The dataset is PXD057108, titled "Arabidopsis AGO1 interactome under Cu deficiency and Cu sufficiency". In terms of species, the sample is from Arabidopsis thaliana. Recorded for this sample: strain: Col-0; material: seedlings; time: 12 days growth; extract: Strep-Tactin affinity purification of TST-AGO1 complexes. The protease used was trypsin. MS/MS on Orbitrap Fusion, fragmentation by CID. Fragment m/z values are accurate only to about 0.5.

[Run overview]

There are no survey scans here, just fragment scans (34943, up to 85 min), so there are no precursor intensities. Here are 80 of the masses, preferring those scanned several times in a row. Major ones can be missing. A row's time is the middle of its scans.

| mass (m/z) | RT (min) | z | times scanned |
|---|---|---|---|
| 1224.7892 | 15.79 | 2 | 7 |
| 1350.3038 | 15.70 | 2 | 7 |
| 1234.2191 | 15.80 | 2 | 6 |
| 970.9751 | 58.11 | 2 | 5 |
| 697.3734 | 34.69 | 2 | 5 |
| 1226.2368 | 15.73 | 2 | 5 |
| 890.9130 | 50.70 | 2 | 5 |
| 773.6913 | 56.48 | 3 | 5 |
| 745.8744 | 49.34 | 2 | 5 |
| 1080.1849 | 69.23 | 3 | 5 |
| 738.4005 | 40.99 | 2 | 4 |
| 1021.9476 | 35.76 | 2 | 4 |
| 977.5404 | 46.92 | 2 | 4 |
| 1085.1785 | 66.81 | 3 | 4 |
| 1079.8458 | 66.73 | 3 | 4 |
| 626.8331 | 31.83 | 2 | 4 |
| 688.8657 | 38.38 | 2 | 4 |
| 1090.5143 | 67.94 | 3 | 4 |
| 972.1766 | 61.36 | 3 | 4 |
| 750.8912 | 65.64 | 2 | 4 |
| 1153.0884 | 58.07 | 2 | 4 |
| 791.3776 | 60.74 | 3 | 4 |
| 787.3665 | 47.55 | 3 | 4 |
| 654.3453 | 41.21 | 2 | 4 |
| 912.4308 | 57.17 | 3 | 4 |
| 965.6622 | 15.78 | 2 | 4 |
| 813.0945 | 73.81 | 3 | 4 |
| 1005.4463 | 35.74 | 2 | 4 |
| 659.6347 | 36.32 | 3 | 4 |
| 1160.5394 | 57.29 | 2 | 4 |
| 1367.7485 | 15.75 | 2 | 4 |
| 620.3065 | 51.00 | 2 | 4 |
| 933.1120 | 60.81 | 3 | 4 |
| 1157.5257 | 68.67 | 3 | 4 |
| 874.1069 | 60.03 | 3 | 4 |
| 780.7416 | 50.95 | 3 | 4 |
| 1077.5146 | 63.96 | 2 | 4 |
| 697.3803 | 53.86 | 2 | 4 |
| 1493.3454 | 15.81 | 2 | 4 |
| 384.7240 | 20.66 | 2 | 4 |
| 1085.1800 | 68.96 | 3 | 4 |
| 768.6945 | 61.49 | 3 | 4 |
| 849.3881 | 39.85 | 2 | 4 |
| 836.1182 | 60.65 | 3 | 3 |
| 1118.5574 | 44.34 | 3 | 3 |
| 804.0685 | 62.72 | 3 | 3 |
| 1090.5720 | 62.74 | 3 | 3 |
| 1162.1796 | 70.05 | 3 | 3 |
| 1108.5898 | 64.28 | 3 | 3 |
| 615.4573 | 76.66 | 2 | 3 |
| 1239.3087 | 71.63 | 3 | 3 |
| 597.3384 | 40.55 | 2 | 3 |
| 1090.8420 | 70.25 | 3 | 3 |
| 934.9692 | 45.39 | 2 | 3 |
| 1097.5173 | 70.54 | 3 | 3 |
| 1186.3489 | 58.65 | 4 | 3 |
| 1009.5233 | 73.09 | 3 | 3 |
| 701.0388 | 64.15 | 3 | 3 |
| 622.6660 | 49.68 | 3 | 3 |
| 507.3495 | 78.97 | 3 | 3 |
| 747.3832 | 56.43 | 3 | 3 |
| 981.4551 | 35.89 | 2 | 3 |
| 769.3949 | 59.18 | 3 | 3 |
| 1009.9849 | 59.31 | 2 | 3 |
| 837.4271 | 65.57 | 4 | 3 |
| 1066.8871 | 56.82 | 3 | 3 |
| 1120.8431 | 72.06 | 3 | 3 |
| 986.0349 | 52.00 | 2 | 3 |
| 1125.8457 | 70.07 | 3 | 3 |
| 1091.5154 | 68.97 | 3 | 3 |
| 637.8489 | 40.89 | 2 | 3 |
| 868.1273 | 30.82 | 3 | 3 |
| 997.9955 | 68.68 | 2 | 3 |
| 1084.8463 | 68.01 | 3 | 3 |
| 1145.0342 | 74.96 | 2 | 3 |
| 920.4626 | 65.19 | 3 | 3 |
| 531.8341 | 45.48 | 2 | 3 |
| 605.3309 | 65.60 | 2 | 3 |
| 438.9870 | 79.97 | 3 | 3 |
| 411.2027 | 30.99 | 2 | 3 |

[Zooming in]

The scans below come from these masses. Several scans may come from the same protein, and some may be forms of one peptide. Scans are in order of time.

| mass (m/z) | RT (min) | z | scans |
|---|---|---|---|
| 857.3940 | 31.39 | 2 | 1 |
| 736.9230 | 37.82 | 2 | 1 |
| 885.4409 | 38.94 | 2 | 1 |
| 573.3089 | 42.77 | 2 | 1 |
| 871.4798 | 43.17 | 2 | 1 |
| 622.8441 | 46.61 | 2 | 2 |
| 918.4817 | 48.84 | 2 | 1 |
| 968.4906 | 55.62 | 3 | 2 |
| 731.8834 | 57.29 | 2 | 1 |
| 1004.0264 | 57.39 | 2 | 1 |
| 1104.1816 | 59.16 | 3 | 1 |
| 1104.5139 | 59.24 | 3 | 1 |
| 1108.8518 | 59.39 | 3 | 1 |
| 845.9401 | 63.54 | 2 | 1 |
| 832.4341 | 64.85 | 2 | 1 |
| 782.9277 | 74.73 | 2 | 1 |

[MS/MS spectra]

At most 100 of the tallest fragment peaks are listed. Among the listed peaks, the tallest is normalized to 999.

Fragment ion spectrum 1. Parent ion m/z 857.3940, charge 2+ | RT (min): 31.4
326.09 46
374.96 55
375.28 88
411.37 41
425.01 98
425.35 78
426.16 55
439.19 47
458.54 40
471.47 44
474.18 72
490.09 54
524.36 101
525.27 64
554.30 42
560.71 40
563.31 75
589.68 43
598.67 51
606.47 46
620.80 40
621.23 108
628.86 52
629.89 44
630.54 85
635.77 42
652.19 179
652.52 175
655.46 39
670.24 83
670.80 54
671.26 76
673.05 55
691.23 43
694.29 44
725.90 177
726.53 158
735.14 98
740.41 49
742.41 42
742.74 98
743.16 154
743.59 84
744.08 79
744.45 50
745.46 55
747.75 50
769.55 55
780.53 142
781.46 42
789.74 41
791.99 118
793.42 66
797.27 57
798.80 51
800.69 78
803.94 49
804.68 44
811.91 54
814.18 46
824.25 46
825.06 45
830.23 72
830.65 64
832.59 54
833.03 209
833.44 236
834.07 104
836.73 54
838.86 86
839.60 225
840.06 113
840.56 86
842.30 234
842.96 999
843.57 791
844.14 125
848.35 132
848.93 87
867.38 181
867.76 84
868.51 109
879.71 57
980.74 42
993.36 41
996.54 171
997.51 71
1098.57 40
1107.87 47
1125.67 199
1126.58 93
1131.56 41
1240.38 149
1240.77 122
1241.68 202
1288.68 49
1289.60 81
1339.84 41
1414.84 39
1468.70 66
Ions assigned: 375.28 is b3; 425.35 is y3; 474.18 is b4; 524.36 is y4; 621.23 is y10²⁺; 652.19 is y5; 735.14 is y12²⁺; 780.53 is y6; 781.46 is y6 M+1; 791.99 is y13²⁺; 848.35 is precursor-H2O²⁺; 867.38 is y7; 996.54 is y8; 997.51 is y8 M+1; 1125.67 is y9; 1126.58 is y9 M+1; 1240.77 is y10; 1289.60 is b11; 1339.84 is y11; 1468.70 is y12
Top hit: MNEVDEESKQVSYR
Confidence: 99%
Other candidates: none found

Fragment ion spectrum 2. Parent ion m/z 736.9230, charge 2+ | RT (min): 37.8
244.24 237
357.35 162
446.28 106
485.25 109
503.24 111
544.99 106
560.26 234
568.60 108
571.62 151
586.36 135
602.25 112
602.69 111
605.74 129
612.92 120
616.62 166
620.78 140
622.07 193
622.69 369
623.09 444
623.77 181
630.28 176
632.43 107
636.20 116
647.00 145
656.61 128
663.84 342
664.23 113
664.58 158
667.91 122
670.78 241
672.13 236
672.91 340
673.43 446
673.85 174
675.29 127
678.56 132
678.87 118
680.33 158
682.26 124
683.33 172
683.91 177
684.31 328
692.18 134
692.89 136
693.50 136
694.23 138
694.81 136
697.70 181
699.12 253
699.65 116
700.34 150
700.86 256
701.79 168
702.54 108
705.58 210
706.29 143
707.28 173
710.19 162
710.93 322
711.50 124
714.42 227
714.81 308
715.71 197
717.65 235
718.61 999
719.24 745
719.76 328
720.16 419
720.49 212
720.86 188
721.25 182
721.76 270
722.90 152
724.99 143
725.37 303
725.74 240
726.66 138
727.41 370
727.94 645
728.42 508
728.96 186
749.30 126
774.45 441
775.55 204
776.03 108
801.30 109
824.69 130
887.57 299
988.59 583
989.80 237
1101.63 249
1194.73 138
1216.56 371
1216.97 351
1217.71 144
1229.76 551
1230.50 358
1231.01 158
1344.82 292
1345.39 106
Ions assigned: 244.24 is y2; 357.35 is y3; 485.25 is b4; 586.36 is b5; 672.91 is y13²⁺; 673.43 is y7; 727.94 is precursor-H2O²⁺; 774.45 is y8; 775.55 is y8 M+1; 887.57 is y9; 988.59 is y10; 1101.63 is y11; 1216.56 is y12; 1229.76 is b12; 1344.82 is y13
Top hit: KQDITITGASTLPK
Confidence: 99%
Other candidates: none found

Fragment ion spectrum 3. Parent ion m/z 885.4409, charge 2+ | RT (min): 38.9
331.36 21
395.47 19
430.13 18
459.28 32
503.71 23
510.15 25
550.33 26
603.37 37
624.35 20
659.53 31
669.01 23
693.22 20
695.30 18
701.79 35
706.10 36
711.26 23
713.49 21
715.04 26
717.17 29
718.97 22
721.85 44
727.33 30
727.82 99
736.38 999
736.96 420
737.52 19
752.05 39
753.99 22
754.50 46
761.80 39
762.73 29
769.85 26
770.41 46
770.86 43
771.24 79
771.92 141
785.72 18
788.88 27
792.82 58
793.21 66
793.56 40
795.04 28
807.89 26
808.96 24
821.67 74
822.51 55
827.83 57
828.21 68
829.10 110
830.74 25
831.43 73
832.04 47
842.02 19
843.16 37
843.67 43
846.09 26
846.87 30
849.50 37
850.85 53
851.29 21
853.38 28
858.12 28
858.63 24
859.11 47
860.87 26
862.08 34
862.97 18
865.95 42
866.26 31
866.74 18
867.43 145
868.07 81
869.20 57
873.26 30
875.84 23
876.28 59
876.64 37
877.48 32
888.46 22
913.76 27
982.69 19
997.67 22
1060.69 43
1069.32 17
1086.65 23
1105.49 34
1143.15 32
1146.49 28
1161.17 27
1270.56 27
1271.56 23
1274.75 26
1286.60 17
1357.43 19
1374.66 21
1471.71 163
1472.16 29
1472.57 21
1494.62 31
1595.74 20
Ions assigned: 510.15 is b6; 603.37 is y5; 624.35 is b7; 711.26 is b8; 727.82 is y15-H2O²⁺ or y15-NH3²⁺; 736.38 is y15²⁺; 888.46 is y8; 1146.49 is y11; 1374.66 is y14; 1471.71 is y15; 1494.62 is b16
Top hit: GQIPGGNSNGDAVVEVEK
Confidence: 99%
Other candidates: none found

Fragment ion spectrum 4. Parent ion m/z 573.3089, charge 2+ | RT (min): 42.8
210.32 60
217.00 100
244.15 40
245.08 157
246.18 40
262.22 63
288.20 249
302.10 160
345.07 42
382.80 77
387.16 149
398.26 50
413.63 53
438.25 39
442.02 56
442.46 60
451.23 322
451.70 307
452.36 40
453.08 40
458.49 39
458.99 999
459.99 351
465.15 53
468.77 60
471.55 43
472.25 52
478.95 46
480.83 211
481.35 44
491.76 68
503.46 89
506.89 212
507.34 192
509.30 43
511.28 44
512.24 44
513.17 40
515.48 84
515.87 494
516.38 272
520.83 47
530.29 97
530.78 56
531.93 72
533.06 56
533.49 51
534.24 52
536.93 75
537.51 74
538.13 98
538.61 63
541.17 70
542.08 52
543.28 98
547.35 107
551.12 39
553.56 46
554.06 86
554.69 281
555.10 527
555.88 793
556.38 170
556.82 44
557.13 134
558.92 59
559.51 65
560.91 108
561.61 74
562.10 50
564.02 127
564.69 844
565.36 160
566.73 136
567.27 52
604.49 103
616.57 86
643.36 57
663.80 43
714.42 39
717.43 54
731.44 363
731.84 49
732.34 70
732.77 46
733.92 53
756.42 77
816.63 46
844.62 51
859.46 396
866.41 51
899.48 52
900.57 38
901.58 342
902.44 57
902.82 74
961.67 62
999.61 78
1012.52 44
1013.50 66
Ions assigned: 217.00 is a2; 244.15 is y2-H2O; 245.08 is b2; 262.22 is y2; 302.10 is b3; 387.16 is a4; 451.23 is y8²⁺; 503.46 is y4; 512.24 is b5-H2O; 515.87 is y9²⁺; 530.29 is b5; 564.69 is precursor-H2O²⁺; 616.57 is y5; 643.36 is b6; 714.42 is y6-NH3; 731.44 is y6; 756.42 is b7; 844.62 is y7; 866.41 is b8-H2O; 901.58 is y8; 902.44 is y8 M+1; 999.61 is b9
Top hit: DEGIDLLKDK
Confidence: 99%
Other candidates: none found

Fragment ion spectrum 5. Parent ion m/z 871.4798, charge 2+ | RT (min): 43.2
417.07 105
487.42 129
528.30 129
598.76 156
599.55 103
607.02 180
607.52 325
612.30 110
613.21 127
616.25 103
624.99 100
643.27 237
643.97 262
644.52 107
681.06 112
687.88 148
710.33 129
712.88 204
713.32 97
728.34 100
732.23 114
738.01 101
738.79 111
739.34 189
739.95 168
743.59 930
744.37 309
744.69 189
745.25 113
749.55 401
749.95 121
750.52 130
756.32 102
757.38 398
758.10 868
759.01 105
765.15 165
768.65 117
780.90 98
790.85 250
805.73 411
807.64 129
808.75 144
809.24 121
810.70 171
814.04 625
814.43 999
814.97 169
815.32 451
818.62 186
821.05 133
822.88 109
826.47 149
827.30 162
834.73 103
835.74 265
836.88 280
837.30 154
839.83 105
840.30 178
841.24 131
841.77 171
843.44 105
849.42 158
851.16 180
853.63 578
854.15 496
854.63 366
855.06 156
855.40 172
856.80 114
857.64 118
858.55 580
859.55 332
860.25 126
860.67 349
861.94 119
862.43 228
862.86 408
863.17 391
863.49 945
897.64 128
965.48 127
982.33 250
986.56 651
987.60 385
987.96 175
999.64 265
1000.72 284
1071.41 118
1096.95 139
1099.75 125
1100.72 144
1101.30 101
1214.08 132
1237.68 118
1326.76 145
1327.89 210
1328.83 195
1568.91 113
Relative to scan 4, this peptide measures about 596.34 Da heavier. Shared peaks include scan 4's b6, b7 and b9. Moved by the same mass, divided by the ion's charge: that scan's y2 to 858.55 (y7 here), y4 to 1099.75 (y9 here), y6 to 1327.89 (y11 here), y8²⁺ to 749.55 (y13²⁺ here), y9²⁺ to 814.43 (y14²⁺ here).
Ions assigned: 487.42 is y4; 607.02 is y10²⁺; 643.27 is b6; 743.59 is y6; 749.55 is y13²⁺; 756.32 is b7; 814.43 is y14²⁺; 858.55 is y7; 859.55 is y7 M+1; 862.86 is precursor-H2O²⁺; 986.56 is y8; 987.60 is y8 M+1; 999.64 is b9; 1099.75 is y9; 1237.68 is b11-H2O; 1326.76 is b12; 1327.89 is y11; 1328.83 is y11 M+1
Top hit: DEGIDLLKDKQALQR
Confidence: 99%
Other candidates: none found

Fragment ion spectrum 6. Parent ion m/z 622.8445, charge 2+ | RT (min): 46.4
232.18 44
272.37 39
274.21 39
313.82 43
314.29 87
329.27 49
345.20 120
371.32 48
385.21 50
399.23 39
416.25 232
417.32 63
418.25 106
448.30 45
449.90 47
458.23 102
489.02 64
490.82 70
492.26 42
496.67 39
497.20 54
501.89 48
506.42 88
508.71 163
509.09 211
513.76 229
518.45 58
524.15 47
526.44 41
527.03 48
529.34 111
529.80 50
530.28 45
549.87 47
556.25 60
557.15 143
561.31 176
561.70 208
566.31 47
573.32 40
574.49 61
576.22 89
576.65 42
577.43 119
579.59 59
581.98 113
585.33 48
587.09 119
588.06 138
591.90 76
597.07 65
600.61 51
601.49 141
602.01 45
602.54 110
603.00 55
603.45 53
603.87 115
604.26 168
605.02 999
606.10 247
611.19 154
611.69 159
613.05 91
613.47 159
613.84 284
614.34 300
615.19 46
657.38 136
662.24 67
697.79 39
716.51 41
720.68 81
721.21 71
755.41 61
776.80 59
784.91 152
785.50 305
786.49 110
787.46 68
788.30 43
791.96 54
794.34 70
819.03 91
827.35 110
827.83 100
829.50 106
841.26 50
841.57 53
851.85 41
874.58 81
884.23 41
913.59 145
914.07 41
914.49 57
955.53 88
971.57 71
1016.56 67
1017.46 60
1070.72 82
Ions assigned: 274.21 is y2; 345.20 is y3; 399.23 is y4-NH3; 416.25 is y4; 417.32 is y4 M+1; 513.76 is y9²⁺; 529.34 is y5; 613.84 is precursor-H2O²⁺; 657.38 is y6; 785.50 is y7; 786.49 is y7 M+1; 829.50 is b7; 913.59 is y8; 971.57 is b9
Top hit: MSIQQQIAAVR
Confidence: 99%
Other candidates: none found

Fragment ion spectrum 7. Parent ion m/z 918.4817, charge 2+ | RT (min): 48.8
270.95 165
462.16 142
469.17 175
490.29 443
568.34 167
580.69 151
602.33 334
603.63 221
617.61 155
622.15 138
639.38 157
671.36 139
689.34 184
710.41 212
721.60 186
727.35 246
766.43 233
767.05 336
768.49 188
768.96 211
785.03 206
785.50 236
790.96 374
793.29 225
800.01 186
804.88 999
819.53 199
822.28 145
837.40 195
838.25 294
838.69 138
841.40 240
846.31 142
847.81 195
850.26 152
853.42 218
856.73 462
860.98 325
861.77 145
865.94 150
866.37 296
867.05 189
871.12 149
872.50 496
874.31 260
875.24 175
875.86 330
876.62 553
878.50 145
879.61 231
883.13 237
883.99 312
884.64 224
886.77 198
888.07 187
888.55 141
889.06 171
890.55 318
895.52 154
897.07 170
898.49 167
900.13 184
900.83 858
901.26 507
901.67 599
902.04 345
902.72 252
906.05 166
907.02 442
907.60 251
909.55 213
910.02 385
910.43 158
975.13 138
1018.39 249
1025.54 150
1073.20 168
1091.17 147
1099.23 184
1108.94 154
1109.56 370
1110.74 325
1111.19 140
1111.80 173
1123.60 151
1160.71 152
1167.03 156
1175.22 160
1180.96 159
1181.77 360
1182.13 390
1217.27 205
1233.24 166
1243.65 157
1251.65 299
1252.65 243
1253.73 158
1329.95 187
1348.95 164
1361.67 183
Ions assigned: 270.95 is b3; 568.34 is b6-NH3; 602.33 is y6; 639.38 is b7-NH3; 710.41 is b8-NH3; 727.35 is b8; 766.43 is b9-H2O; 853.42 is b10-H2O; 878.50 is y8; 883.13 is y18²⁺; 909.55 is precursor-H2O²⁺; 1109.56 is y11; 1110.74 is y11 M+1; 1251.65 is y13; 1252.65 is y13 M+1
Top hit: AQANSIAAGSSLYLPGSTK
Confidence: 90%
Other candidates: none found

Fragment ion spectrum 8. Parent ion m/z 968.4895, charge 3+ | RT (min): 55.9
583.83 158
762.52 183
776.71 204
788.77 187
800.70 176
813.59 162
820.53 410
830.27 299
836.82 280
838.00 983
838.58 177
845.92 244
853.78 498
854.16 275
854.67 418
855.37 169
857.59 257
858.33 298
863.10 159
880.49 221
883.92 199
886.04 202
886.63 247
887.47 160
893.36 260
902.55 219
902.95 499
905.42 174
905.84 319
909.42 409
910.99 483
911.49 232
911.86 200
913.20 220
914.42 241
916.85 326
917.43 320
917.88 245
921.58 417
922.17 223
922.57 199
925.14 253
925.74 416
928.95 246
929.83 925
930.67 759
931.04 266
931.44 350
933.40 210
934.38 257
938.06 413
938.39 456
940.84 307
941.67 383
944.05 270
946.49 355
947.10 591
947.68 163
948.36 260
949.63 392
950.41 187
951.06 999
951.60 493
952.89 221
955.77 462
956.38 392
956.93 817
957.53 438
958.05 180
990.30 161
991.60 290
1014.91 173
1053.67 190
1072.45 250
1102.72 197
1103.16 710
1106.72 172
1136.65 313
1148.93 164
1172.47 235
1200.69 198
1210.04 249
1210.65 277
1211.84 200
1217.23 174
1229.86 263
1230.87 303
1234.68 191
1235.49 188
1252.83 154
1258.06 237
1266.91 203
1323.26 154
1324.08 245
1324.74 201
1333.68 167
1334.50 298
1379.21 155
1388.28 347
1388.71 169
Ions assigned: 838.00 is y14²⁺; 857.59 is b8; 911.49 is b9-NH3; 956.93 is b18²⁺; 991.60 is y8; 1103.16 is y20²⁺; 1200.69 is b22²⁺; 1210.04 is y22²⁺; 1266.91 is y23²⁺; 1324.08 is y24²⁺; 1334.50 is y11; 1388.28 is y25²⁺
Top hit: KQDITITGASTLPKDEVDQMVQ[Deamidated]EAER
Confidence: 55%
Other candidates: KQDITITGASTLPKDEVDQ[Deamidated]MVQEAER (35%); something else (10%)
The peaks do not settle the modification site.

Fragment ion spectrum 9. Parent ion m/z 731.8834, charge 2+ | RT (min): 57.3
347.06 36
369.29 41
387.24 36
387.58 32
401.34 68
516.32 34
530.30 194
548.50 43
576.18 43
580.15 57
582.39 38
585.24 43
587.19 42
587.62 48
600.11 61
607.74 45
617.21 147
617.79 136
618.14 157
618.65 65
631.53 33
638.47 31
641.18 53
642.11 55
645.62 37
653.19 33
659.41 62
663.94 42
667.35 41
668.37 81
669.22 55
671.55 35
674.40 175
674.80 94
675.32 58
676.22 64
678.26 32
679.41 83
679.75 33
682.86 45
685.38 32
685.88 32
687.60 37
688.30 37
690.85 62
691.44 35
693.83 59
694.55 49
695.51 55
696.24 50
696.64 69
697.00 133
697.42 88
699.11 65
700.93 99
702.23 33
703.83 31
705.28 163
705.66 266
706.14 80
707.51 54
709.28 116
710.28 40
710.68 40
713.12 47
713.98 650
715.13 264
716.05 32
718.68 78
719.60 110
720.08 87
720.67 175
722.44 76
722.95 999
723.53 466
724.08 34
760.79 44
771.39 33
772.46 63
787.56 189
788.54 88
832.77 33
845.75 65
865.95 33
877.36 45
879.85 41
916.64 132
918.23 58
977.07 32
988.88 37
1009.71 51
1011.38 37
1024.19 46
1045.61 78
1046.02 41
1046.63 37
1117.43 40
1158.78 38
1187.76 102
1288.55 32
Ions assigned: 401.34 is b4-NH3; 530.30 is b5-NH3; 659.41 is b6-NH3; 674.40 is y6; 722.95 is precursor-H2O²⁺; 771.39 is b7-H2O; 772.46 is b7-NH3; 787.56 is y7; 788.54 is y7 M+1; 916.64 is y8; 1045.61 is y9; 1187.76 is y11
Top hit: QFAAEEISAQ[Deamidated]VLR
Confidence: 98%
Other candidates: none found

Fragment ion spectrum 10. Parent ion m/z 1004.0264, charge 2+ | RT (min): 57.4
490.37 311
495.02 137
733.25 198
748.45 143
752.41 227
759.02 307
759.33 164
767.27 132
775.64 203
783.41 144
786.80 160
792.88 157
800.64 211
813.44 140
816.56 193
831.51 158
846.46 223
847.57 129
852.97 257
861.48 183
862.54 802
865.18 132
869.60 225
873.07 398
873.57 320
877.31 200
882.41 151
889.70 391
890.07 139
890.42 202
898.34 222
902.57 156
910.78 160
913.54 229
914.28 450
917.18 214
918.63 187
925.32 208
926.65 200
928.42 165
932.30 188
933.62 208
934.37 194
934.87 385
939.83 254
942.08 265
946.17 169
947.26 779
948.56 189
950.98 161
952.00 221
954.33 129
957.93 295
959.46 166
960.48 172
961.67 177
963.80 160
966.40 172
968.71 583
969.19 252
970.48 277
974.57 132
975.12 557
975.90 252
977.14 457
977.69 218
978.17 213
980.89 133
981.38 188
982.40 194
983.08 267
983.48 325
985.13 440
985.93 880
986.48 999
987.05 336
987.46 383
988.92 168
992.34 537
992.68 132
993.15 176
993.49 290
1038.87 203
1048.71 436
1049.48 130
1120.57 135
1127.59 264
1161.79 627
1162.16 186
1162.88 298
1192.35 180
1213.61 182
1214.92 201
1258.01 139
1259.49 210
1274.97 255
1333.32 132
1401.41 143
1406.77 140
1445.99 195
Ions assigned: 490.37 is y5; 733.25 is b7; 759.02 is y16²⁺; 775.64 is y8; 846.46 is b8; 847.57 is b8 M+1; 862.54 is y9; 873.07 is y18²⁺; 959.46 is b9; 961.67 is y10; 1048.71 is y11; 1127.59 is b11-H2O; 1161.79 is y12; 1274.97 is y13; 1445.99 is y15
Top hit: FDIDANGILSVSAVDKGTGK
Confidence: 99%
Other candidates: none found

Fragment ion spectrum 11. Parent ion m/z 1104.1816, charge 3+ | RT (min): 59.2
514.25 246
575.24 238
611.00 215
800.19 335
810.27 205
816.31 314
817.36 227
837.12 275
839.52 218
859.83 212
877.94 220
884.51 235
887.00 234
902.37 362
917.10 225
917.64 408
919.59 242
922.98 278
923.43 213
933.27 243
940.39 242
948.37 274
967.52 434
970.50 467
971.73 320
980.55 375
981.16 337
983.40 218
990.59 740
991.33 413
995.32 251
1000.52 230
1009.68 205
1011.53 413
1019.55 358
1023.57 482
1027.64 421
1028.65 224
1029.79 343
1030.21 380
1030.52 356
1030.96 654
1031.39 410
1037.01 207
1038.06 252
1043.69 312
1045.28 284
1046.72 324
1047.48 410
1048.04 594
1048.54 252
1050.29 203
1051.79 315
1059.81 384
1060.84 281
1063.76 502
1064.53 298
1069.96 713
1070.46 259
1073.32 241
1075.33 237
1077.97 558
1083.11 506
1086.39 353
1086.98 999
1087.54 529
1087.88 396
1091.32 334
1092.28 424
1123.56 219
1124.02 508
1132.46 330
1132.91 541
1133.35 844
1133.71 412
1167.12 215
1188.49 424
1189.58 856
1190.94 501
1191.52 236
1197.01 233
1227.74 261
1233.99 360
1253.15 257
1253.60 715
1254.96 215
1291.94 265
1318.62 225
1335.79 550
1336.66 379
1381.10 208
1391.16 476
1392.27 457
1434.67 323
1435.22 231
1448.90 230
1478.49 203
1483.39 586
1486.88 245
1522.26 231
Ions assigned: 514.25 is b5-NH3; 837.12 is y18²⁺; 917.10 is y19²⁺; 919.59 is y9; 922.98 is b16-H2O²⁺; 1030.96 is y21²⁺; 1047.48 is b9; 1063.76 is y11; 1132.91 is y23²⁺; 1253.60 is y25²⁺; 1318.62 is y15-NH3; 1335.79 is y15; 1336.66 is y15 M+1; 1391.16 is y27²⁺; 1434.67 is y28²⁺; 1448.90 is y16; 1478.49 is b13
Top hit: EAENSDC[Carbamidomethyl]LQGFQVC[Carbamidomethyl]HSLGGGTGSGMGTLLISK
Confidence: 90%
Other candidates: none found

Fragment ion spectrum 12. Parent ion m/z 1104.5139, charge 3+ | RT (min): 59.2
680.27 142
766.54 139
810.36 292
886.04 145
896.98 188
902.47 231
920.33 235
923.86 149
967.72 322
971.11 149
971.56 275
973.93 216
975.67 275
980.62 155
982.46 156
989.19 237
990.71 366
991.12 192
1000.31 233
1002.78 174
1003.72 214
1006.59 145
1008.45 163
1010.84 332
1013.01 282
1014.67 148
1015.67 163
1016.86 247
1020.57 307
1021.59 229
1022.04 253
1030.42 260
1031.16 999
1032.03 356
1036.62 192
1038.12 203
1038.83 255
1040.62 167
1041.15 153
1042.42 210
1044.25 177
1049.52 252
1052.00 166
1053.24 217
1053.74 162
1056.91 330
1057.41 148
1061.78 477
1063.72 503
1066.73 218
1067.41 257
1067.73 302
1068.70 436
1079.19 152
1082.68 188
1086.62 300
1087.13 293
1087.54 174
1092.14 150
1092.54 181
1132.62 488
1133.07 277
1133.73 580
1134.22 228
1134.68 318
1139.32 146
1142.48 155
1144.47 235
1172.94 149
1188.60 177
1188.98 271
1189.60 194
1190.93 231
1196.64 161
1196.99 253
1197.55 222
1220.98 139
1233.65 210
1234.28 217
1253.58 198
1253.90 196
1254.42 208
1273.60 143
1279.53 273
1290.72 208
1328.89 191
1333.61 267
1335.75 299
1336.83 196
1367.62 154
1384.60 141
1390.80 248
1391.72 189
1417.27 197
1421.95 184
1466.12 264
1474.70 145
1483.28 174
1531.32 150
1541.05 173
Ions assigned: 1006.59 is y10; 1030.42 is b9-NH3 or y21²⁺; 1063.72 is y11; 1132.62 is y23²⁺; 1196.64 is b23²⁺ or y24²⁺; 1290.72 is b25²⁺; 1335.75 is y15; 1336.83 is y15 M+1; 1390.80 is y27²⁺
Top hit: EAENSDC[Carbamidomethyl]LQGFQVC[Carbamidomethyl]HSLGGGTGSGMGTLLISK picked at isotope +1
Confidence: 40%
Other candidates: something else (60%)

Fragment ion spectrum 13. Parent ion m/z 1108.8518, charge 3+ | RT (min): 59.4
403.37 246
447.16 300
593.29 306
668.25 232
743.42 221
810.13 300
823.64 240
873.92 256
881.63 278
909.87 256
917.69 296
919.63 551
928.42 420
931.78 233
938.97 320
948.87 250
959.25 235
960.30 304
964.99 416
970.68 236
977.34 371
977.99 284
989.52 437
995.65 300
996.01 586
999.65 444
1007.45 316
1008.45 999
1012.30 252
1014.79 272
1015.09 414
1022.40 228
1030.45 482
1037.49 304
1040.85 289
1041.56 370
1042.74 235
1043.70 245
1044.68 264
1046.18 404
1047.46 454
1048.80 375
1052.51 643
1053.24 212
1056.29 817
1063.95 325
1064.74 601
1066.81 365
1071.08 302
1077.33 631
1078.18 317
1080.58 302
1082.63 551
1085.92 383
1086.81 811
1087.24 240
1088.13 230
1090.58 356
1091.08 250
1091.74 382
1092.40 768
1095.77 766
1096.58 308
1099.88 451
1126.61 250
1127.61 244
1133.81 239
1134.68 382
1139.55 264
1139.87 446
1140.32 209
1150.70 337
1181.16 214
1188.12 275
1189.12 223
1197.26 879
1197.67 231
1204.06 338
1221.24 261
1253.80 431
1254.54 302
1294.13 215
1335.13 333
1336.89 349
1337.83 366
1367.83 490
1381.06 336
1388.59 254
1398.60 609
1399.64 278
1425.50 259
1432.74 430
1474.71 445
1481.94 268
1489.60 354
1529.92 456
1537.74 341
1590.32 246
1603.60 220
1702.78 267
Ions assigned: 919.63 is y9; 938.97 is b16²⁺; 995.65 is b17²⁺; 1037.49 is y21²⁺; 1043.70 is b19-H2O²⁺; 1047.46 is b9; 1052.51 is b19²⁺; 1139.87 is y23²⁺
Top hit: EAENSDC[Carbamidomethyl]LQGFQVC[Propionamide]HSLGGGTGSGMGTLLISK
Confidence: 35%
Other candidates: something else (65%)

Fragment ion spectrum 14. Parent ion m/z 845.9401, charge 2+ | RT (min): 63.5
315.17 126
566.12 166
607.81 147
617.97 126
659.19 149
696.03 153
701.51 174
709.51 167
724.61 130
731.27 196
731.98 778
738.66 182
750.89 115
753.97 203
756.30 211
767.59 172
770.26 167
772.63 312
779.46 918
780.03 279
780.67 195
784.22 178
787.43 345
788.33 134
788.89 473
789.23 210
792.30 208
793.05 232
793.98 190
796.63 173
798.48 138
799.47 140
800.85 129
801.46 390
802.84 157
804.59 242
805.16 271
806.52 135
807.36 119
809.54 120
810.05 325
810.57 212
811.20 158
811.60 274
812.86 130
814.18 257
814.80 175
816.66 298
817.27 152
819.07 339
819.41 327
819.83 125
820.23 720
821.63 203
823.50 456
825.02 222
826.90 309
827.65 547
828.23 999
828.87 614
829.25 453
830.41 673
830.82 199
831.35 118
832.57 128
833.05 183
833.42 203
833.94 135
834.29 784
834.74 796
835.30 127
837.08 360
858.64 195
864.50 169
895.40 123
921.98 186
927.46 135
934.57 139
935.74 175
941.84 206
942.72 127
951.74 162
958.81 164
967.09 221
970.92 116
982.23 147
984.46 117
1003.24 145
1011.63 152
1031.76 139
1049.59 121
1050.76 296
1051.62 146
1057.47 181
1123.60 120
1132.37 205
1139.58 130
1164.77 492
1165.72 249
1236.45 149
Ions assigned: 779.46 is y7; 837.08 is precursor-H2O²⁺; 935.74 is y9; 1050.76 is y10; 1051.62 is y10 M+1; 1164.77 is y11; 1165.72 is y11 M+1
Top hit: LAGGDLNDGVSFDGLLK
Confidence: 90%
Other candidates: none found

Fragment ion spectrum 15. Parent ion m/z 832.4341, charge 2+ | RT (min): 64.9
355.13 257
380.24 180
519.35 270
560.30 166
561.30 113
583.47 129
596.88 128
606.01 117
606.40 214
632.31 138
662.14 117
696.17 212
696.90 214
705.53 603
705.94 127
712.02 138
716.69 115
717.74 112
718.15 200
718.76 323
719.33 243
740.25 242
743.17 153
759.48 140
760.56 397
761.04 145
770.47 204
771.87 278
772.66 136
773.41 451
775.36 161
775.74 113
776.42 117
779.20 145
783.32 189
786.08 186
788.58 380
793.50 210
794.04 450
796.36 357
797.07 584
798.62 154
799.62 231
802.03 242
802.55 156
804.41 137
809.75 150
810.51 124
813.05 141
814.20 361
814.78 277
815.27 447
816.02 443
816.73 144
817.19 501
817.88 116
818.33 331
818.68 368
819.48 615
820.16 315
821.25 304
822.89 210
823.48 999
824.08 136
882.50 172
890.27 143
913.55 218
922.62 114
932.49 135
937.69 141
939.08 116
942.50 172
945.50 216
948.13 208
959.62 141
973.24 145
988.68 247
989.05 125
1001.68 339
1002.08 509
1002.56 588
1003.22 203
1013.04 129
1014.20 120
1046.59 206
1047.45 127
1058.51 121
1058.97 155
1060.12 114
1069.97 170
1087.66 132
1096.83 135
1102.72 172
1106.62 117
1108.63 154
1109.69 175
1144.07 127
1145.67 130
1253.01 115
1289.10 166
Against scan 10, the neutral mass is about 343.18 Da lighter. The peaks in common include scan 10's b9. Shifted by that mass: scan 10's y9 to 519.35 (y5 here), y11 to 705.53 (y7 here), y12 to 818.68 (y8 here), y15 to 1102.72 (y11 here).
Ions assigned: 519.35 is y5; 705.53 is y7; 818.68 is y8; 823.48 is precursor-H2O²⁺; 942.50 is b9-NH3; 959.62 is b9; 988.68 is y10; 1046.59 is b10; 1047.45 is b10 M+1; 1102.72 is y11; 1145.67 is b11
Top hit: FDIDANGILSVSAVDK
Confidence: 90%
Other candidates: none found

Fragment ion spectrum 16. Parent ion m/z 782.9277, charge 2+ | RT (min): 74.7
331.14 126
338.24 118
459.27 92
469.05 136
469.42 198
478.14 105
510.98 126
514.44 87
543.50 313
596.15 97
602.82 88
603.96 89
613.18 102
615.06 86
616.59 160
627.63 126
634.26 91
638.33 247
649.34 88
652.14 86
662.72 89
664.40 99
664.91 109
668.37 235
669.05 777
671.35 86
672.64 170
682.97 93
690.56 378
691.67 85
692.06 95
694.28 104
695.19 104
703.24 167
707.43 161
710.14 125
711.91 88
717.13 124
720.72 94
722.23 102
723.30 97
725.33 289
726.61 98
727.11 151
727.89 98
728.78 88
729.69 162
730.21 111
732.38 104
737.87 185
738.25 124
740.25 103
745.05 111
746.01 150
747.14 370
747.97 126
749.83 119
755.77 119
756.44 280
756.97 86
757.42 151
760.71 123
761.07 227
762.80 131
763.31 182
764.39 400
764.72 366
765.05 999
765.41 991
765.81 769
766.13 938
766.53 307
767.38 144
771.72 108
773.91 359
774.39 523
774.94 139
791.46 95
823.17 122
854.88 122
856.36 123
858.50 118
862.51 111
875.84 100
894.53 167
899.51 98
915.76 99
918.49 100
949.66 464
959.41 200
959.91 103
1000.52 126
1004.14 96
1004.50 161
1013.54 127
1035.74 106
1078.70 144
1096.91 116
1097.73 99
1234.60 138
Ions assigned: 338.24 is b3; 469.42 is b4; 543.50 is y5; 616.59 is b5; 690.56 is y6; 691.67 is y6 M+1; 756.44 is b7-H2O; 773.91 is precursor-H2O²⁺; 791.46 is y7; 858.50 is b8-NH3; 862.51 is y8; 949.66 is y9; 1096.91 is y10; 1097.73 is y10 M+1
Top hit: [Gln->pyro-Glu]-QILMFSATFPVTVK
Confidence: 99%
Other candidates: none found

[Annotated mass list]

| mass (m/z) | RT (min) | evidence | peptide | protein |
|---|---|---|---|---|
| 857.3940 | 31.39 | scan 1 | MNEVDEESKQVSYR | HSP70-6 |
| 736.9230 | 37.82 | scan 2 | KQDITITGASTLPK | HSP70-6 (or a close relative) |
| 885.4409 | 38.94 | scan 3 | GQIPGGNSNGDAVVEVEK | RH8 |
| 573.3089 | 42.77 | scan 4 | DEGIDLLKDK | HSP70-6 (or a close relative) |
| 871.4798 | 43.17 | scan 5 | DEGIDLLKDKQALQR | HSP70-6 (or a close relative) |
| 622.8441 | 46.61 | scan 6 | MSIQQQIAAVR | ARR1 |
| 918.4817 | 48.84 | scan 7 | AQANSIAAGSSLYLPGSTK | NUP54 |
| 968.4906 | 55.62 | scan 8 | KQDITITGASTLPKDEVDQMVQ[Deamidated]EAER (site uncertain) | HSP70-6 |
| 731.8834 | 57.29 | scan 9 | QFAAEEISAQ[Deamidated]VLR | HSP70-6 (or a close relative) |
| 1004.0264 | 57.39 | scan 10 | FDIDANGILSVSAVDKGTGK | HSP70-6 |
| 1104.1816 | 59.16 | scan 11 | EAENSDC[Carbamidomethyl]LQGFQVC[Carbamidomethyl]HSLGGGTGSGMGTLLISK | TUBB4 |
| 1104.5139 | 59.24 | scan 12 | EAENSDC[Carbamidomethyl]LQGFQVC[Carbamidomethyl]HSLGGGTGSGMGTLLISK picked at isotope +1 (only a guess) | TUBB4, if the peptide is right |
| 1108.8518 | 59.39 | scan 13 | EAENSDC[Carbamidomethyl]LQGFQVC[Propionamide]HSLGGGTGSGMGTLLISK (only a guess) | TUBB4, if the peptide is right |
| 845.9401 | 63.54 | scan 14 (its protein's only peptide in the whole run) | LAGGDLNDGVSFDGLLK | CP1 (rests on one peptide) |
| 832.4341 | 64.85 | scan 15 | FDIDANGILSVSAVDK | HSP70-6 |
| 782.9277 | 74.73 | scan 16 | [Gln->pyro-Glu]-QILMFSATFPVTVK | RH8 (or a close relative) |

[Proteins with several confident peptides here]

- Scans 1, 2, 4, 5, 8, 9, 10 and 15: 8 peptides of Heat shock 70 kDa protein 6, chloroplastic (HSP70-6, Q9STW6). These scans cover residues 153-166, 185-197, 318-332 and 547-592 of its 718 residues. 4 of the peptides could also come from a close relative.
- Scans 3 and 16: 2 peptides of DEAD-box ATP-dependent RNA helicase 8 (RH8, Q8RXK6). These scans cover residues 76-93 and 306-319 of its 505 residues. 1 of the peptides could also come from a close relative.